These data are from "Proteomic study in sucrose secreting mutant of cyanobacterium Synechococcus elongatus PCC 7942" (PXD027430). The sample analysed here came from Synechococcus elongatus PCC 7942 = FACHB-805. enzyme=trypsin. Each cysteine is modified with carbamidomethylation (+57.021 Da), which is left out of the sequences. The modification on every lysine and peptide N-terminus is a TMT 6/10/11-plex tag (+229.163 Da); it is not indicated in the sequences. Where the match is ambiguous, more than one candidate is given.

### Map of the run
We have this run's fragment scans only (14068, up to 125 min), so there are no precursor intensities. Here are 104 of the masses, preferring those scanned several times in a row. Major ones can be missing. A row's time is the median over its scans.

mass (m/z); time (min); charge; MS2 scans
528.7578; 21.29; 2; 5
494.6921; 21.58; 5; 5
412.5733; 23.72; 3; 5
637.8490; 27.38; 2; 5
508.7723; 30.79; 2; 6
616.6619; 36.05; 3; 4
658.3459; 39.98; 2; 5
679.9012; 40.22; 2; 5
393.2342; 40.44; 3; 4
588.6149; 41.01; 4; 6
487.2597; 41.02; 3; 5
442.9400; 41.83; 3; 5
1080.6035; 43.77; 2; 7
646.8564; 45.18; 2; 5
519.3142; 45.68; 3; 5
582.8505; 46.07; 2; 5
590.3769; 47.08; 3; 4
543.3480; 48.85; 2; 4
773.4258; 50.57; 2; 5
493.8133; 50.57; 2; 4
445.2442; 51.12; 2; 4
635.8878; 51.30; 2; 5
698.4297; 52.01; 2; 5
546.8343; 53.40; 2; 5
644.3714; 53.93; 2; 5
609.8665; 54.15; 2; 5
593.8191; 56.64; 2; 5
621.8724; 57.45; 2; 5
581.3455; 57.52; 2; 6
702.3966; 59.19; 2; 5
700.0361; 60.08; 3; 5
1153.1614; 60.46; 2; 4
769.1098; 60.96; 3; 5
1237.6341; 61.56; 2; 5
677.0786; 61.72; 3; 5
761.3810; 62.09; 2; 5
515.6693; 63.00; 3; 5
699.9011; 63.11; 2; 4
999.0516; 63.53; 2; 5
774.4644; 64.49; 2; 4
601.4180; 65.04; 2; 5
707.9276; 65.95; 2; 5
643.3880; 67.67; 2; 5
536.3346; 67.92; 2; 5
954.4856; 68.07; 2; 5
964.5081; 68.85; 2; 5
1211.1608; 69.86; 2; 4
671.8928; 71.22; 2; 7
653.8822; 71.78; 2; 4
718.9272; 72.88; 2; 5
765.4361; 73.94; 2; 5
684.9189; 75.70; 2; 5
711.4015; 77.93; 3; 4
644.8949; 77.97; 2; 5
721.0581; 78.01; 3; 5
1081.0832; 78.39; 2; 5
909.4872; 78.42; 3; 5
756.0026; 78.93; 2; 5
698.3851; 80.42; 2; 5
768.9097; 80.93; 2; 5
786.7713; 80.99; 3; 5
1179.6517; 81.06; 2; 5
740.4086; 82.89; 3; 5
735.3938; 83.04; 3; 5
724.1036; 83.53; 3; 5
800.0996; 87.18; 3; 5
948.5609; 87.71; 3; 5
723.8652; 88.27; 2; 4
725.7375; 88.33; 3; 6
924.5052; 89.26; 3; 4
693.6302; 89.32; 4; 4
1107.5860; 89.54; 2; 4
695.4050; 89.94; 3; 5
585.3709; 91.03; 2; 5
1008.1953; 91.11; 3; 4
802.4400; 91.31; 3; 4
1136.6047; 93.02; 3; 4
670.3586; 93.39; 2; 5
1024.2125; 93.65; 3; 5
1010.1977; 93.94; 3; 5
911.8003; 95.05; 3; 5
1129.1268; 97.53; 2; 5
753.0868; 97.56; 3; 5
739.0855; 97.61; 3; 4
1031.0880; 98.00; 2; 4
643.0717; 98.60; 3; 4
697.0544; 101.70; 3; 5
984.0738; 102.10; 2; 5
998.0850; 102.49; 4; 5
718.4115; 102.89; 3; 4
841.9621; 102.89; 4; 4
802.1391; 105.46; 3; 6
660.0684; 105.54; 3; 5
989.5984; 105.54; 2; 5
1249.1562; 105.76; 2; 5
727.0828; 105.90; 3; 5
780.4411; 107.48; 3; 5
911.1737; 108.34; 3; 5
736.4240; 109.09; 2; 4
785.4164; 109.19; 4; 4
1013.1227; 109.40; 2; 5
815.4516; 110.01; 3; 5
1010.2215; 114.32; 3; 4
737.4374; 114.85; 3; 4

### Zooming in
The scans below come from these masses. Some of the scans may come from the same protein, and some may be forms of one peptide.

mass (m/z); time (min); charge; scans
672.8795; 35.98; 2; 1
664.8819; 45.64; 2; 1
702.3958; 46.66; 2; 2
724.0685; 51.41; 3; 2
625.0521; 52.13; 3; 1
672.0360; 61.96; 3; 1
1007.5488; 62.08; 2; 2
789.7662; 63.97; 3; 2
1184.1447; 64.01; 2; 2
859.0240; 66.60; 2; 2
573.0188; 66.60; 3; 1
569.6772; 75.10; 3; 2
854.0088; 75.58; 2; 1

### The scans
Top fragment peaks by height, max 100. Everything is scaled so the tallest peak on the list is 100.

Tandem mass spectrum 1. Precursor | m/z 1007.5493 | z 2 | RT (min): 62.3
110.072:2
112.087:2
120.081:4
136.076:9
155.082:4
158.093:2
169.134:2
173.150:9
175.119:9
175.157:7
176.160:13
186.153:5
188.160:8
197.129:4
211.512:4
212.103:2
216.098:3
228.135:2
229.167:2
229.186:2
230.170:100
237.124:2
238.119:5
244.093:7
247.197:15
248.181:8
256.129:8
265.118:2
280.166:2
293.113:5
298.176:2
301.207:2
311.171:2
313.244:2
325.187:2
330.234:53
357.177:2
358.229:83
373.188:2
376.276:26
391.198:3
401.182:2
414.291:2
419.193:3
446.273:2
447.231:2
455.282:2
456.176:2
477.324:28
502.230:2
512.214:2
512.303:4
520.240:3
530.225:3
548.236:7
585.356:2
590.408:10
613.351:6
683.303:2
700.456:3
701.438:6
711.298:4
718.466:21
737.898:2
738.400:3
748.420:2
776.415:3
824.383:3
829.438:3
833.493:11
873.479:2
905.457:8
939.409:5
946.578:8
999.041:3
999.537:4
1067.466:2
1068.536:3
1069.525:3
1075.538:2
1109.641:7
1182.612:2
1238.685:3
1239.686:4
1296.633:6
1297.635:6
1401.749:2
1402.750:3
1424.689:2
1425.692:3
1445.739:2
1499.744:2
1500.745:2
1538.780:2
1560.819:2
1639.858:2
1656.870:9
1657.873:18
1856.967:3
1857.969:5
Candidates, best first:
1) QPGTYEYLDQITK	0.99
From: Glutamate-1-semialdehyde 2,1-aminomutase (hemL, Q31QJ2)
Annotated peaks:
imm(Y)	136.076
internal-PG	155.082
internal-DQ-CO	216.098
intact tag	230.170
internal-TY-CO	237.124
internal-PGT-H2O	238.119
internal-DQ	244.093
internal-PGT	256.129
internal-TY	265.118
internal-YE	293.113
a1	330.234
internal-LDQ	357.177
b1	358.229
y1	376.276
internal-PGTY	419.193
b2	455.282
internal-YEY	456.176
y2	477.324
b3	512.303
internal-YLDQ	520.240
internal-PGTYE	548.236
a4	585.356
y3	590.408
b4	613.351
y4-H2O	700.456
y4-NH3	701.438
internal-PGTYEY	711.298
y4	718.466
a5	748.420
b5	776.415
y5	833.493
b6	905.457
y6	946.578
prec-NH3++	999.041
prec-NH3++ 13C	999.537
y7	1109.641
y8	1238.685
y8 13C	1239.686
b9	1296.633
b9 13C	1297.635
y9	1401.749
y9 13C	1402.750
b10	1424.689
b10 13C	1425.692
y12	1656.870

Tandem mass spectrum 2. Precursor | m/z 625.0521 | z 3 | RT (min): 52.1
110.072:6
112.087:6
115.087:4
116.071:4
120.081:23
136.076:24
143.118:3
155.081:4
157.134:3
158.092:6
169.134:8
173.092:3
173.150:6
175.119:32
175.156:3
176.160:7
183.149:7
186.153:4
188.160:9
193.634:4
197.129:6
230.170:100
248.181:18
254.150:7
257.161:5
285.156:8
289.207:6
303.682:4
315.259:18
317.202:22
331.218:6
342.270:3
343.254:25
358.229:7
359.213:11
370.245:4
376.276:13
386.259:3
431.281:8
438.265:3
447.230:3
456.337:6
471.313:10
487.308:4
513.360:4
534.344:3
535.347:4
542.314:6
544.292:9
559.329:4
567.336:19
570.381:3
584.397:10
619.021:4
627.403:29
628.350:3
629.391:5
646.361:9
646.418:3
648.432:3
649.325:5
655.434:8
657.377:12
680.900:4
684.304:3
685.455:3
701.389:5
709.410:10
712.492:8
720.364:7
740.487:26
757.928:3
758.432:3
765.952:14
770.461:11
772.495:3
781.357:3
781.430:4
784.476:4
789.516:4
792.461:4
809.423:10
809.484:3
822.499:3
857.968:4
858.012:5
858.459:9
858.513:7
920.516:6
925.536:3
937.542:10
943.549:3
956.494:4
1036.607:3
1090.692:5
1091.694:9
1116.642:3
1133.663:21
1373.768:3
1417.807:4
Candidates, best first:
1) IIGGGLPVGAYGGKR	0.99
From: Glutamate-1-semialdehyde 2,1-aminomutase (hemL, Q31QJ2)
Annotated peaks:
imm(R-NH3)	112.087
imm(Y)	136.076
y1-NH3	158.092
y1	175.119
intact tag	230.170
internal-PVG	254.150
internal-IGGG	285.156
a1	315.259
b1	343.254
b2	456.337
b3	513.360
y9++	567.336
b4	570.381
b5	627.403
y4-NH3	629.391
y4	646.418
y12++	680.900
y13++	709.410
a6	712.492
b6	740.487
y14++	765.952
y5-NH3	792.461
y5	809.484
y7-NH3	920.516
y7	937.542
y8	1036.607
y9-NH3	1116.642
y9	1133.663
y13	1417.807
Another precursor seems to contribute: QILAETGPLATTSANR (3+), giving y4 447.230, b2 471.313, b3 584.397, y6 649.325, b4 655.434, y7 720.364, b5 784.476

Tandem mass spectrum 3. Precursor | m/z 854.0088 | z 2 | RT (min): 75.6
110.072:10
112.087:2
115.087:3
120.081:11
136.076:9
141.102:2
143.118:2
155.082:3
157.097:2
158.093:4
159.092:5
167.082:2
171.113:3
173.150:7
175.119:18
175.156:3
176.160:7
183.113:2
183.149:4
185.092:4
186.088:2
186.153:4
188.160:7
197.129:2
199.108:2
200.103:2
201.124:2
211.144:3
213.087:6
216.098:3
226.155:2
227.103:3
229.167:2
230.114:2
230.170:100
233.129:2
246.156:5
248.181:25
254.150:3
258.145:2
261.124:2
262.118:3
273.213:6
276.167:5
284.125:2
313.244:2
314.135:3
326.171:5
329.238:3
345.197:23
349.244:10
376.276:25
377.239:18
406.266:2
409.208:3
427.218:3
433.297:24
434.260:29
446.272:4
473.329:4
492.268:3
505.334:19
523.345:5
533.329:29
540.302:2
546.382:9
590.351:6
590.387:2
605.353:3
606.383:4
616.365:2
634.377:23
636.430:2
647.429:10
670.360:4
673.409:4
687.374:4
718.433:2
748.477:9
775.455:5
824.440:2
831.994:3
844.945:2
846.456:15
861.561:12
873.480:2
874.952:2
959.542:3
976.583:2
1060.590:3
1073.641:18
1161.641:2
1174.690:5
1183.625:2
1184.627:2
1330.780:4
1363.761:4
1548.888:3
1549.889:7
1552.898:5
Candidates, best first:
1) FGVTPDLTTLGK	0.99
From: Glutamate-1-semialdehyde 2,1-aminomutase (hemL, Q31QJ2)
Annotated peaks:
imm(F)	120.081
internal-LG-CO	143.118
internal-GV	157.097
internal-LG	171.113
internal-VT-H2O	183.113
internal-PD-CO	185.092
internal-TP	199.108
internal-VT	201.124
internal-PD	213.087
intact tag	230.170
internal-GVT	258.145
internal-TPD	314.135
internal-PDL	326.171
a1	349.244
y1	376.276
b1	377.239
a2	406.266
internal-TPDL	427.218
y2	433.297
b2	434.260
a3	505.334
b3	533.329
y3	546.382
a4	606.383
b4-H2O	616.365
b4	634.377
y4	647.429
y5	748.477
b6	846.456
y6	861.561
b7	959.542
y7	976.583
b8	1060.590
y8	1073.641
b9	1161.641
y9	1174.690
y11	1330.780

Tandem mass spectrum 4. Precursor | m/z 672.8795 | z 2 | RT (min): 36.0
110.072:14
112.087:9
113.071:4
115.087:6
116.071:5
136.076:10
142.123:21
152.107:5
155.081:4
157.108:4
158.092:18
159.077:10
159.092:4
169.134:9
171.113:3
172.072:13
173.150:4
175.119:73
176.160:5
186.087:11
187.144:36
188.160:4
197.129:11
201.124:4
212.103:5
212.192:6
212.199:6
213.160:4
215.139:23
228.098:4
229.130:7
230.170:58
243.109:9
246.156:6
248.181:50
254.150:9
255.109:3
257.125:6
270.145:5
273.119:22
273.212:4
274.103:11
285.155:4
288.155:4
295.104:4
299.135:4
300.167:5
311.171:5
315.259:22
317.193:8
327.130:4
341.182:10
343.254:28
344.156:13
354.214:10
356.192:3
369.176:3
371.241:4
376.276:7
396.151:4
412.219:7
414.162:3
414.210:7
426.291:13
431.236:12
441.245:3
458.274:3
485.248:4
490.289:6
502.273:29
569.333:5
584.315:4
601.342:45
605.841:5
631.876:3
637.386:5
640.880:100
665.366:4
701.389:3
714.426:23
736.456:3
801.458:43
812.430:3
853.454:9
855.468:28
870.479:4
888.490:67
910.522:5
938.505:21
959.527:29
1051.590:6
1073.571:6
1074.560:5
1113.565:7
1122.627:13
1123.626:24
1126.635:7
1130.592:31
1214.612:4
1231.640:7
Candidates, best first:
1) LM[+15.9949]PGGVSSPVR	0.99
From: Glutamate-1-semialdehyde 2,1-aminomutase (hemL, Q31QJ2)
Annotated peaks:
imm(R-NH3)	112.087
y1-H2O	157.108
y1-NH3	158.092
y1	175.119
intact tag	230.170
a1	315.259
b1	343.254
y3-NH3	354.214
y3	371.241
b2-CH4SO	426.291
y4-NH3	441.245
y4	458.274
b2	490.289
b3-H2O	569.333
b5-CH4SO	637.386
prec-CH4SO++	640.880
b5	701.389
b6-CH4SO	736.456
y9	855.468
b8-CH4SO	910.522
y10-CH4SO	938.505

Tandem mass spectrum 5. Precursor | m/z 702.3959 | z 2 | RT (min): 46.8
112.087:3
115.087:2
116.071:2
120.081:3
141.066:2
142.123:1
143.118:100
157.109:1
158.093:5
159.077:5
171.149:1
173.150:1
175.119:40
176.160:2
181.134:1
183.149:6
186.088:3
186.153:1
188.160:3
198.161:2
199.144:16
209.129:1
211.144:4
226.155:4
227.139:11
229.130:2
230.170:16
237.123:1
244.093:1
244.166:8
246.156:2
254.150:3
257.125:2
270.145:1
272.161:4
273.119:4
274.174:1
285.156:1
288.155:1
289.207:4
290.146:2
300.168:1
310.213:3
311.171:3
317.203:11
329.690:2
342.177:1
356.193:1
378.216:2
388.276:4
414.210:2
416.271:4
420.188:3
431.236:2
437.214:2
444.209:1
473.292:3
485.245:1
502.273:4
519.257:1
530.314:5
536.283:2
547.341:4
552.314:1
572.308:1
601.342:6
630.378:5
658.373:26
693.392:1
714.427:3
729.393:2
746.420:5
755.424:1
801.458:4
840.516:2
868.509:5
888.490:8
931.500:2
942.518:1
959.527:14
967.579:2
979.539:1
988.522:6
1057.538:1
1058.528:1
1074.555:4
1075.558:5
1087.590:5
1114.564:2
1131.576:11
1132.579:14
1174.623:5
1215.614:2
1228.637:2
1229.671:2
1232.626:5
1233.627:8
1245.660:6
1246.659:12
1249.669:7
Candidates, best first:
1) SVGGQPIVFDR	0.99
From: Glutamate-1-semialdehyde 2,1-aminomutase (hemL, Q31QJ2)
Annotated peaks:
imm(R-NH3)	112.087
imm(F)	120.081
y1-H2O	157.109
y1-NH3	158.093
y1	175.119
intact tag	230.170
y2-NH3	273.119
a1	289.207
y2	290.146
internal-PIV	310.213
b1	317.203
internal-VGGQ	342.177
a2	388.276
b2	416.271
y3-NH3	420.188
y3	437.214
b3	473.292
y4-NH3	519.257
b4	530.314
y4	536.283
internal-PIVFD	572.308
a5	630.378
b5	658.373
prec-H2O++	693.392
y6-NH3	729.393
y6	746.420
b6	755.424
a7	840.516
b7	868.509
y8	931.500
b8	967.579
y9	988.522
y10	1087.590
b10	1229.671

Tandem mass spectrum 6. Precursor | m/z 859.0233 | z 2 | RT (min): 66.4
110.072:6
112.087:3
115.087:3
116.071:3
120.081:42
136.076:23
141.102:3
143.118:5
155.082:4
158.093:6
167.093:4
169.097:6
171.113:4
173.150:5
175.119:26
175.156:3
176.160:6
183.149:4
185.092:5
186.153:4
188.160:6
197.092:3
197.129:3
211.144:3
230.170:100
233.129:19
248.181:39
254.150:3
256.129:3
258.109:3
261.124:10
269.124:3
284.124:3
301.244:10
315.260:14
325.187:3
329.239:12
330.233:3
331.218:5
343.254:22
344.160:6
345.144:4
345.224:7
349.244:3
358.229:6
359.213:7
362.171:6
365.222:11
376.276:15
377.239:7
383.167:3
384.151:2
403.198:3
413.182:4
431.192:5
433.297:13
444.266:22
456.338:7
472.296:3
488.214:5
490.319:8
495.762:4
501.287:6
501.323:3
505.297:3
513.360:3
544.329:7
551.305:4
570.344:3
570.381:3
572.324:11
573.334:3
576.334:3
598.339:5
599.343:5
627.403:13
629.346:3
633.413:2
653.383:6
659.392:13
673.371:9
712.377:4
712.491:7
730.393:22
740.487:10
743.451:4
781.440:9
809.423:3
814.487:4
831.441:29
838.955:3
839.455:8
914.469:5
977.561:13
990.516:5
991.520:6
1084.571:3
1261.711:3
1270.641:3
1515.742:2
Against scan 2, this peptide measures about 156.10 Da lighter. The peaks in common include that scan's b1, b2, b3, b4, b5 and b6. Moved by the same mass: that scan's y4 to 490.319 (y3 here), y5 to 653.383 (y4 here), y7 to 781.440 (y6 here), y9 to 977.561 (y8 here), y13 to 1261.711 (y12 here).
Candidates, best first:
1) IIGGGLPVGAYGGK	0.99
From: Glutamate-1-semialdehyde 2,1-aminomutase (hemL, Q31QJ2)
Annotated peaks:
imm(Y)	136.076
intact tag	230.170
a1	315.260
b1	343.254
y1	376.276
y2	433.297
b2	456.338
y3	490.319
b3	513.360
b4	570.381
b5	627.403
y4	653.383
a6	712.491
b6	740.487
y6	781.440
y8	977.561
y12	1261.711

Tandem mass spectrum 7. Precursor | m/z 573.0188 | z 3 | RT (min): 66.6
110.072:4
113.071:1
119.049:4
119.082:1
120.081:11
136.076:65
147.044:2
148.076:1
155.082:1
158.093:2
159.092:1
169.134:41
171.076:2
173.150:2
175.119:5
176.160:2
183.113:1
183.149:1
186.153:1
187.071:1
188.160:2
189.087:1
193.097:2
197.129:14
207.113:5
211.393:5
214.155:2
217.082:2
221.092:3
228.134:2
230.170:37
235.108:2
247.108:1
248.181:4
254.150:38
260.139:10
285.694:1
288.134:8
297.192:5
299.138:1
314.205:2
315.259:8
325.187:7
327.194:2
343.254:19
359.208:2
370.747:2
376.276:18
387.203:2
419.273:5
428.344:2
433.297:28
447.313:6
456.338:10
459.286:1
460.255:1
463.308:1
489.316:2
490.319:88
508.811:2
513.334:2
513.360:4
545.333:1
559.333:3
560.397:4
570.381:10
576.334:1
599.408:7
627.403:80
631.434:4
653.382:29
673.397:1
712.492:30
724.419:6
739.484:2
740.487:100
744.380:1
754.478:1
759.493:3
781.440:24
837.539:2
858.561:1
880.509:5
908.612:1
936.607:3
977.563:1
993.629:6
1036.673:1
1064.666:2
Same neutral mass as scan 6, at another charge and at about the same time. Shared peaks include scan 6's b5, b6, y1, y2, y3, y4, y6 and y8.
Candidates, best first:
1) IIGGGLPVGAYGGK	0.99
From: Glutamate-1-semialdehyde 2,1-aminomutase (hemL, Q31QJ2)
Annotated peaks:
imm(Y)	136.076
internal-PV-CO	169.134
internal-YG-CO	193.097
internal-PV	197.129
internal-AY-CO	207.113
internal-YG	221.092
internal-IGG	228.134
intact tag	230.170
internal-AY	235.108
internal-PVG	254.150
a1	315.259
internal-GGLP	325.187
y4++	327.194
b1	343.254
y1	376.276
a2	428.344
y2	433.297
b2	456.338
y3	490.319
b3	513.360
b4	570.381
a5	599.408
b5	627.403
y4	653.382
a6	712.492
y5	724.419
b6	740.487
y6	781.440
b7	837.539
y7	880.509
a8	908.612
b8	936.607
y8	977.563
b9	993.629
a10	1036.673
b10	1064.666

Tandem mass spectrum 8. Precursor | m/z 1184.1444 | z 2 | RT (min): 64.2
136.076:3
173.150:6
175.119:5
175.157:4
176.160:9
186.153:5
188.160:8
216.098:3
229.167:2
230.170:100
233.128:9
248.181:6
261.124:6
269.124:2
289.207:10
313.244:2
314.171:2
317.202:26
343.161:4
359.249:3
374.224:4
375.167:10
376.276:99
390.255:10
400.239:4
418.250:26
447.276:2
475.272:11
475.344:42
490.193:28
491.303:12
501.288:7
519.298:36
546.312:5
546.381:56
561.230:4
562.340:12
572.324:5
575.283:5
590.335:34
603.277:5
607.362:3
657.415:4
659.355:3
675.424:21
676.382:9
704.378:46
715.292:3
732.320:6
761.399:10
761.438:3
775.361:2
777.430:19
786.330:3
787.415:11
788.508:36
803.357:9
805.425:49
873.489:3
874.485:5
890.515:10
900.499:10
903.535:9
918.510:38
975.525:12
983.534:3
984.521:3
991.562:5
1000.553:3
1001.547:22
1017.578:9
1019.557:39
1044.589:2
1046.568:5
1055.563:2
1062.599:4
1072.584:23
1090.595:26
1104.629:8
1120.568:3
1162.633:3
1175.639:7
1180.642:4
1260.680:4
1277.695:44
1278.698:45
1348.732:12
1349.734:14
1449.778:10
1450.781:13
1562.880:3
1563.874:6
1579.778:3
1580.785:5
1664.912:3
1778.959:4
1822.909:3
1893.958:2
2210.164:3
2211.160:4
Candidates, best first:
1) STTANTLTAPYNDLEAVK	0.99
From: Glutamate-1-semialdehyde 2,1-aminomutase (hemL, Q31QJ2)
Annotated peaks:
imm(Y)	136.076
internal-NT	216.098
intact tag	230.170
internal-PY-CO	233.128
internal-PY	261.124
a1	289.207
internal-LEA	314.171
b1	317.202
internal-NDL	343.161
y1-NH3	359.249
internal-PYN	375.167
y1	376.276
a2	390.255
b2-H2O	400.239
b2	418.250
y2	475.344
internal-PYND	490.193
a3	491.303
b3-H2O	501.288
b3	519.298
y3	546.381
a4	562.340
b4-H2O	572.324
b4	590.335
internal-PYNDL	603.277
y4-H2O	657.415
y4	675.424
a5	676.382
b5	704.378
internal-PYNDLE	732.320
a6	777.430
b6-H2O	787.415
y5	788.508
b6	805.425
a7	890.515
b7-H2O	900.499
y6	903.535
b7	918.510
y16++	975.525
a8	991.562
y7-NH3	1000.553
b8-H2O	1001.547
y7	1017.578
b8	1019.557
a9	1062.599
b9-H2O	1072.584
b9	1090.595
y8-H2O	1162.633
prec-NH3++	1175.639
y8	1180.642
y9	1277.695
y9 13C	1278.698
y10	1348.732
y10 13C	1349.734
y11	1449.778
y11 13C	1450.781
b13	1579.778
b13 13C	1580.785

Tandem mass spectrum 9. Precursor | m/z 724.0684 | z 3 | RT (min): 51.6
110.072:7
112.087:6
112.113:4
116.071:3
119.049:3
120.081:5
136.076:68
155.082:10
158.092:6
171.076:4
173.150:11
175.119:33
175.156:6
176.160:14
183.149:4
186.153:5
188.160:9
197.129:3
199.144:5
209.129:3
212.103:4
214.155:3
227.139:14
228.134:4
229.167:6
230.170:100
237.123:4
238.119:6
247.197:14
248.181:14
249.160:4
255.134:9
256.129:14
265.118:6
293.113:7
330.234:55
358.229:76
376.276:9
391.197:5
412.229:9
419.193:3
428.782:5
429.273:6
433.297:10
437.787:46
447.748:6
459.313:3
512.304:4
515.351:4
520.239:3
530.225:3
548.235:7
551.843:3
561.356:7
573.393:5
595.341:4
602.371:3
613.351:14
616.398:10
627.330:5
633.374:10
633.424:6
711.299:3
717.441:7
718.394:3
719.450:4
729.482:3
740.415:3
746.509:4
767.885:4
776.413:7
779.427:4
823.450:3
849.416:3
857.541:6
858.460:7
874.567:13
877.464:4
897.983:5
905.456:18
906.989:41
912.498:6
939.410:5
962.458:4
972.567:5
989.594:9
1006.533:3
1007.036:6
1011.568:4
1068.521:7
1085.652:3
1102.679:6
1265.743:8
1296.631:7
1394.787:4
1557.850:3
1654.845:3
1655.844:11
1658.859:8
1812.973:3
Compared with scan 1, the neutral mass is about 156.10 Da heavier. Recurring here: that scan's b1, b3, b4, b5, b6 and b9. Shifted by that mass: that scan's y2 to 633.424 (y3 here), y3 to 746.509 (y4 here), y4 to 874.567 (y5 here), y5 to 989.594 (y6 here), y6 to 1102.679 (y7 here).
Candidates, best first:
1) QPGTYEYLDQITKR	0.99
From: Glutamate-1-semialdehyde 2,1-aminomutase (hemL, Q31QJ2)
Annotated peaks:
imm(R-NH3)	112.087
imm(Y)	136.076
internal-PG	155.082
y1-NH3	158.092
y1	175.119
intact tag	230.170
internal-TY-CO	237.123
internal-PGT-H2O	238.119
internal-PGT	256.129
internal-TY	265.118
internal-YE	293.113
a1	330.234
b1	358.229
internal-PGTY	419.193
y5-H2O++	428.782
y5-NH3++	429.273
y5++	437.787
internal-TK	459.313
b3	512.304
y2-NH3	515.351
internal-YLDQ	520.239
internal-PGTYE	548.235
y7++	551.843
b4-H2O	595.341
b4	613.351
y3-NH3	616.398
y8++	633.374
y3	633.424
internal-PGTYEY	711.299
prec-NH3+++	718.394
y4-NH3	729.482
y4	746.509
b5	776.413
y10++	779.427
y5-NH3	857.541
y12++	858.460
y5	874.567
a6	877.464
y13-H2O++	897.983
b6	905.456
y13++	906.989
y6-NH3	972.567
y6	989.594
b7	1068.521
y7-NH3	1085.652
y7	1102.679
y8	1265.743
b9	1296.631
y9	1394.787
y10	1557.850
y13	1812.973

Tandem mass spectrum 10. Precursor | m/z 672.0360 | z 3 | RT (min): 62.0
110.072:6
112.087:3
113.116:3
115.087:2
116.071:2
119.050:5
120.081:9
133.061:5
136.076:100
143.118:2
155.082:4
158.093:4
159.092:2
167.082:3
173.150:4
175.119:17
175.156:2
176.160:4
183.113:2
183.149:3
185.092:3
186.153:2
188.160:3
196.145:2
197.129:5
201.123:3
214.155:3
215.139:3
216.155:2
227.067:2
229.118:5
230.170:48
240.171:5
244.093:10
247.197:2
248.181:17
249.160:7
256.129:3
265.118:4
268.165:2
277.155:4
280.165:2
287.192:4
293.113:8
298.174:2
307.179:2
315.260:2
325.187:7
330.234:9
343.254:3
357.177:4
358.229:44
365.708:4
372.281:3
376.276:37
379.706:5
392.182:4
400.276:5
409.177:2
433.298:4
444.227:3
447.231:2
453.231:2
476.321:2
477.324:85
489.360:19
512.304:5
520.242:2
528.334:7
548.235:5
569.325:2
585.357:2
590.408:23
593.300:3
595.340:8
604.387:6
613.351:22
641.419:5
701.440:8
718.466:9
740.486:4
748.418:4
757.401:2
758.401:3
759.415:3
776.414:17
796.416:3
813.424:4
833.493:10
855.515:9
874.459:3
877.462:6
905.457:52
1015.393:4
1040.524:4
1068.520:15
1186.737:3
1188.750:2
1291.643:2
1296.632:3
Same neutral mass as scan 1, at another charge and at about the same time. Recurring here: scan 1's b5, b6, b9, y1, y2, y3, y4 and y5.
Candidates, best first:
1) QPGTYEYLDQITK	0.99
From: Glutamate-1-semialdehyde 2,1-aminomutase (hemL, Q31QJ2)
Annotated peaks:
imm(Y)	136.076
internal-PG	155.082
internal-IT-H2O	197.129
internal-LD-CO	201.123
internal-IT	215.139
internal-LD	229.118
intact tag	230.170
internal-DQ	244.093
internal-YL-CO	249.160
internal-PGT	256.129
internal-TY	265.118
internal-YL	277.155
y3-NH3++	287.192
internal-YE	293.113
a1	330.234
internal-LDQ	357.177
b1	358.229
y1	376.276
internal-YLD	392.182
y2	477.324
b3	512.304
internal-YLDQ	520.242
internal-PGTYE	548.235
a4	585.357
y3	590.408
b4-H2O	595.340
b4	613.351
y4-NH3	701.440
y4	718.466
a5	748.418
b5-H2O	758.401
b5	776.414
y5	833.493
a6	877.462
b6	905.457
a7	1040.524
b7	1068.520
b9	1296.632
Another precursor seems to contribute: GIQLVDLK (2+), giving b2 400.276, y2 489.360, b3 528.334, y3 604.387, b4 641.419, b5 740.486, b6 855.515

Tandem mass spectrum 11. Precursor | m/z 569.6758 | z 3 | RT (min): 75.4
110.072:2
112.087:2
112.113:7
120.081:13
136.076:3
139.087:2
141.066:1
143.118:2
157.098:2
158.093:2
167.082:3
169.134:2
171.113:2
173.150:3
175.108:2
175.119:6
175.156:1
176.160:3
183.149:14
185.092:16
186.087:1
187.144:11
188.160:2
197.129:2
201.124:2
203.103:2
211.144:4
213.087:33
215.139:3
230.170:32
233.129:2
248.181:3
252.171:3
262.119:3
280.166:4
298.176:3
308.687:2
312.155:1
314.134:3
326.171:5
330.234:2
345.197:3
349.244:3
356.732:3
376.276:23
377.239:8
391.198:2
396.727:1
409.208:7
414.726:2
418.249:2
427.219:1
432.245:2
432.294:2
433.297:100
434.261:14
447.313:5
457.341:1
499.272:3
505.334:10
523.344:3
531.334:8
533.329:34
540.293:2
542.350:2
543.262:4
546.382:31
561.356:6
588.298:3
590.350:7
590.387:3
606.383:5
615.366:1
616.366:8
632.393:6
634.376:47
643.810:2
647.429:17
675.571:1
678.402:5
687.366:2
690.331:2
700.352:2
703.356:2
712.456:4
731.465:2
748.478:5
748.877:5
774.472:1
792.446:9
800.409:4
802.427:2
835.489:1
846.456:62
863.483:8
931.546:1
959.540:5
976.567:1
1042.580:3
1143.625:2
Same neutral mass as scan 3, in a different charge state and at about the same time. Recurring here: scan 3's b4, b6, b7, y1, y2, y3, y4 and y5.
Candidates, best first:
1) FGVTPDLTTLGK	0.99
From: Glutamate-1-semialdehyde 2,1-aminomutase (hemL, Q31QJ2)
Annotated peaks:
imm(F)	120.081
internal-LG-CO	143.118
internal-GV	157.098
internal-LG	171.113
internal-TT-CO	175.108
internal-PD-CO	185.092
internal-LT-CO	187.144
internal-LT-H2O	197.129
internal-VT	201.124
internal-TT	203.103
internal-PD	213.087
internal-LT	215.139
intact tag	230.170
internal-VTP-H2O	280.166
internal-VTP	298.176
internal-TPD	314.134
internal-PDL	326.171
a1	349.244
y1	376.276
b1	377.239
internal-TPDL	427.219
y2	433.297
b2	434.261
a3	505.334
b3	533.329
y3	546.382
a4	606.383
b4-H2O	616.366
b4	634.376
y4	647.429
y5	748.478
b6	846.456
a7	931.546
b7	959.540
b8-H2O	1042.580
b9-H2O	1143.625
Another precursor seems to contribute: STLFNALVANAK (3+), giving b2 418.249, y2 447.313, b3 531.334, y3 561.356, y4 632.393, b4 678.402, y5 731.465, b5 792.446, b6 863.483, b7 976.567

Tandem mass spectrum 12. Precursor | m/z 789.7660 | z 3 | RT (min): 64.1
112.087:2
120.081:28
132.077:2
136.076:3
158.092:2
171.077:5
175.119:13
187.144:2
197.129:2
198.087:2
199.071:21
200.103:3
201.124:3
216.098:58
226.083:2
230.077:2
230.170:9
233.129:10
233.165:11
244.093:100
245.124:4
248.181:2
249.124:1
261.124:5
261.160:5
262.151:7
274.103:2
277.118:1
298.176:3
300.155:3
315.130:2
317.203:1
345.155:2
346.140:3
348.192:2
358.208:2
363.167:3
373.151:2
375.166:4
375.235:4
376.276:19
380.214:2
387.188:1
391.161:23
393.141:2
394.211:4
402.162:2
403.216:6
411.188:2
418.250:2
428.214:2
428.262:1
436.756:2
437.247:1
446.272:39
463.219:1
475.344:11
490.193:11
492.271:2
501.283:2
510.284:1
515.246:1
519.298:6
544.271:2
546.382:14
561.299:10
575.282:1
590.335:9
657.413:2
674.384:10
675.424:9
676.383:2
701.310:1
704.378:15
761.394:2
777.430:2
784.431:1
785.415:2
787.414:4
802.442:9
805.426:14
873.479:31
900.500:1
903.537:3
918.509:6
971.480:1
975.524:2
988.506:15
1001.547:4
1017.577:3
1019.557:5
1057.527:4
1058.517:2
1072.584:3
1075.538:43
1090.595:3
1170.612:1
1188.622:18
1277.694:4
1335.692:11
The same neutral mass as scan 8, at another charge and at about the same time. The peaks in common include that scan's y1, y2, y3, y4, y6, y7, y9 and y16++.
Candidates, best first:
1) STTANTLTAPYNDLEAVK	0.99
From: Glutamate-1-semialdehyde 2,1-aminomutase (hemL, Q31QJ2)
Annotated peaks:
imm(Y)	136.076
intact tag	230.170
b1	317.203
y1	376.276
b2	418.250
y2	475.344
b3-H2O	501.283
b3	519.298
y3	546.382
b4	590.335
y4-H2O	657.413
y4	675.424
a5	676.383
b5	704.378
a6	777.430
b6-H2O	787.414
b6	805.426
b7-H2O	900.500
y6	903.537
b7	918.509
y16++	975.524
b8-H2O	1001.547
y7	1017.577
b8	1019.557
b9-H2O	1072.584
b9	1090.595
b10-NH3	1170.612
y9	1277.694

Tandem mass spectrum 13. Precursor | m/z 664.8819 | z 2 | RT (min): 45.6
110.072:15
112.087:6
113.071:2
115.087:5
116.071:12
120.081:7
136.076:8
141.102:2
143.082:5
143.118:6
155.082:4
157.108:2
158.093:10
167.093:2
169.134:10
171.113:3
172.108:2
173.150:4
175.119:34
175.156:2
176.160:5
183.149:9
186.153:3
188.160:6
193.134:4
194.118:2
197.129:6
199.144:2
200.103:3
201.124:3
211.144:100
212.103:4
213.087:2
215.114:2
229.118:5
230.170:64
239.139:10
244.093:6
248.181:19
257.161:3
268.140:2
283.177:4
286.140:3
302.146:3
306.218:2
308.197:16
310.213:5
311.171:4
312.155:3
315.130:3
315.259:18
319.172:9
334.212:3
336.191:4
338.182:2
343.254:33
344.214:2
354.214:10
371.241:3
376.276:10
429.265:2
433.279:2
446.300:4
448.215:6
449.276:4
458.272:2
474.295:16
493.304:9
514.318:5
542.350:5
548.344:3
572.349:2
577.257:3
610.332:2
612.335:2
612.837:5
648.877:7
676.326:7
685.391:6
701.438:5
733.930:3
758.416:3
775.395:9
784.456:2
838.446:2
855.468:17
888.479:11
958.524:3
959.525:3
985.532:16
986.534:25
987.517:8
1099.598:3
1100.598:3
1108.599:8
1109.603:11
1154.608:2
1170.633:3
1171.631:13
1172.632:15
Compared with scan 4, the neutral mass is about 16.00 Da lighter. Shared peaks include scan 4's b1, y1, y3, y4 and y9. Moved by the same mass: that scan's b2 to 474.295, b5 to 685.391.
Candidates, best first:
1) LMPGGVSSPVR	0.99
From: Glutamate-1-semialdehyde 2,1-aminomutase (hemL, Q31QJ2)
Annotated peaks:
imm(R-NH3)	112.087
y1-H2O	157.108
y1-NH3	158.093
y1	175.119
internal-PGG	212.103
intact tag	230.170
y2-NH3	257.161
internal-PGGV	311.171
a1	315.259
b1	343.254
y3-NH3	354.214
y3	371.241
a2	446.300
y4	458.272
b2	474.295
b5	685.391
y8	758.416
b6	784.456
y9-NH3	838.446
y9	855.468
b8	958.524

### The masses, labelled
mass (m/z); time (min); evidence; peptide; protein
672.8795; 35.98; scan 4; LM[+15.9949]PGGVSSPVR; hemL
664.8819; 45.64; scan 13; LMPGGVSSPVR; hemL
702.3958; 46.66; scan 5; SVGGQPIVFDR; hemL
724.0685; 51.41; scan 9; QPGTYEYLDQITKR; hemL
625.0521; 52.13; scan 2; IIGGGLPVGAYGGKR; hemL
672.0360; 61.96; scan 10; QPGTYEYLDQITK; hemL
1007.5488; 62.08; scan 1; QPGTYEYLDQITK; hemL
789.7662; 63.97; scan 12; STTANTLTAPYNDLEAVK; hemL
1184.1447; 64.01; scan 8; STTANTLTAPYNDLEAVK; hemL
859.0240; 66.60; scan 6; IIGGGLPVGAYGGK; hemL
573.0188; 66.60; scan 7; IIGGGLPVGAYGGK; hemL
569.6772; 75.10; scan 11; FGVTPDLTTLGK; hemL
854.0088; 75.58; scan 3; FGVTPDLTTLGK; hemL

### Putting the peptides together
- Scans 1, 2, 3, 4, 5, 6, 7, 8, 9, 10, 11, 12 and 13: 8 peptides of Glutamate-1-semialdehyde 2,1-aminomutase (hemL, Q31QJ2). These scans cover residues 22-32, 36-46, 179-196, 262-288 and 325-338 of its 433 residues.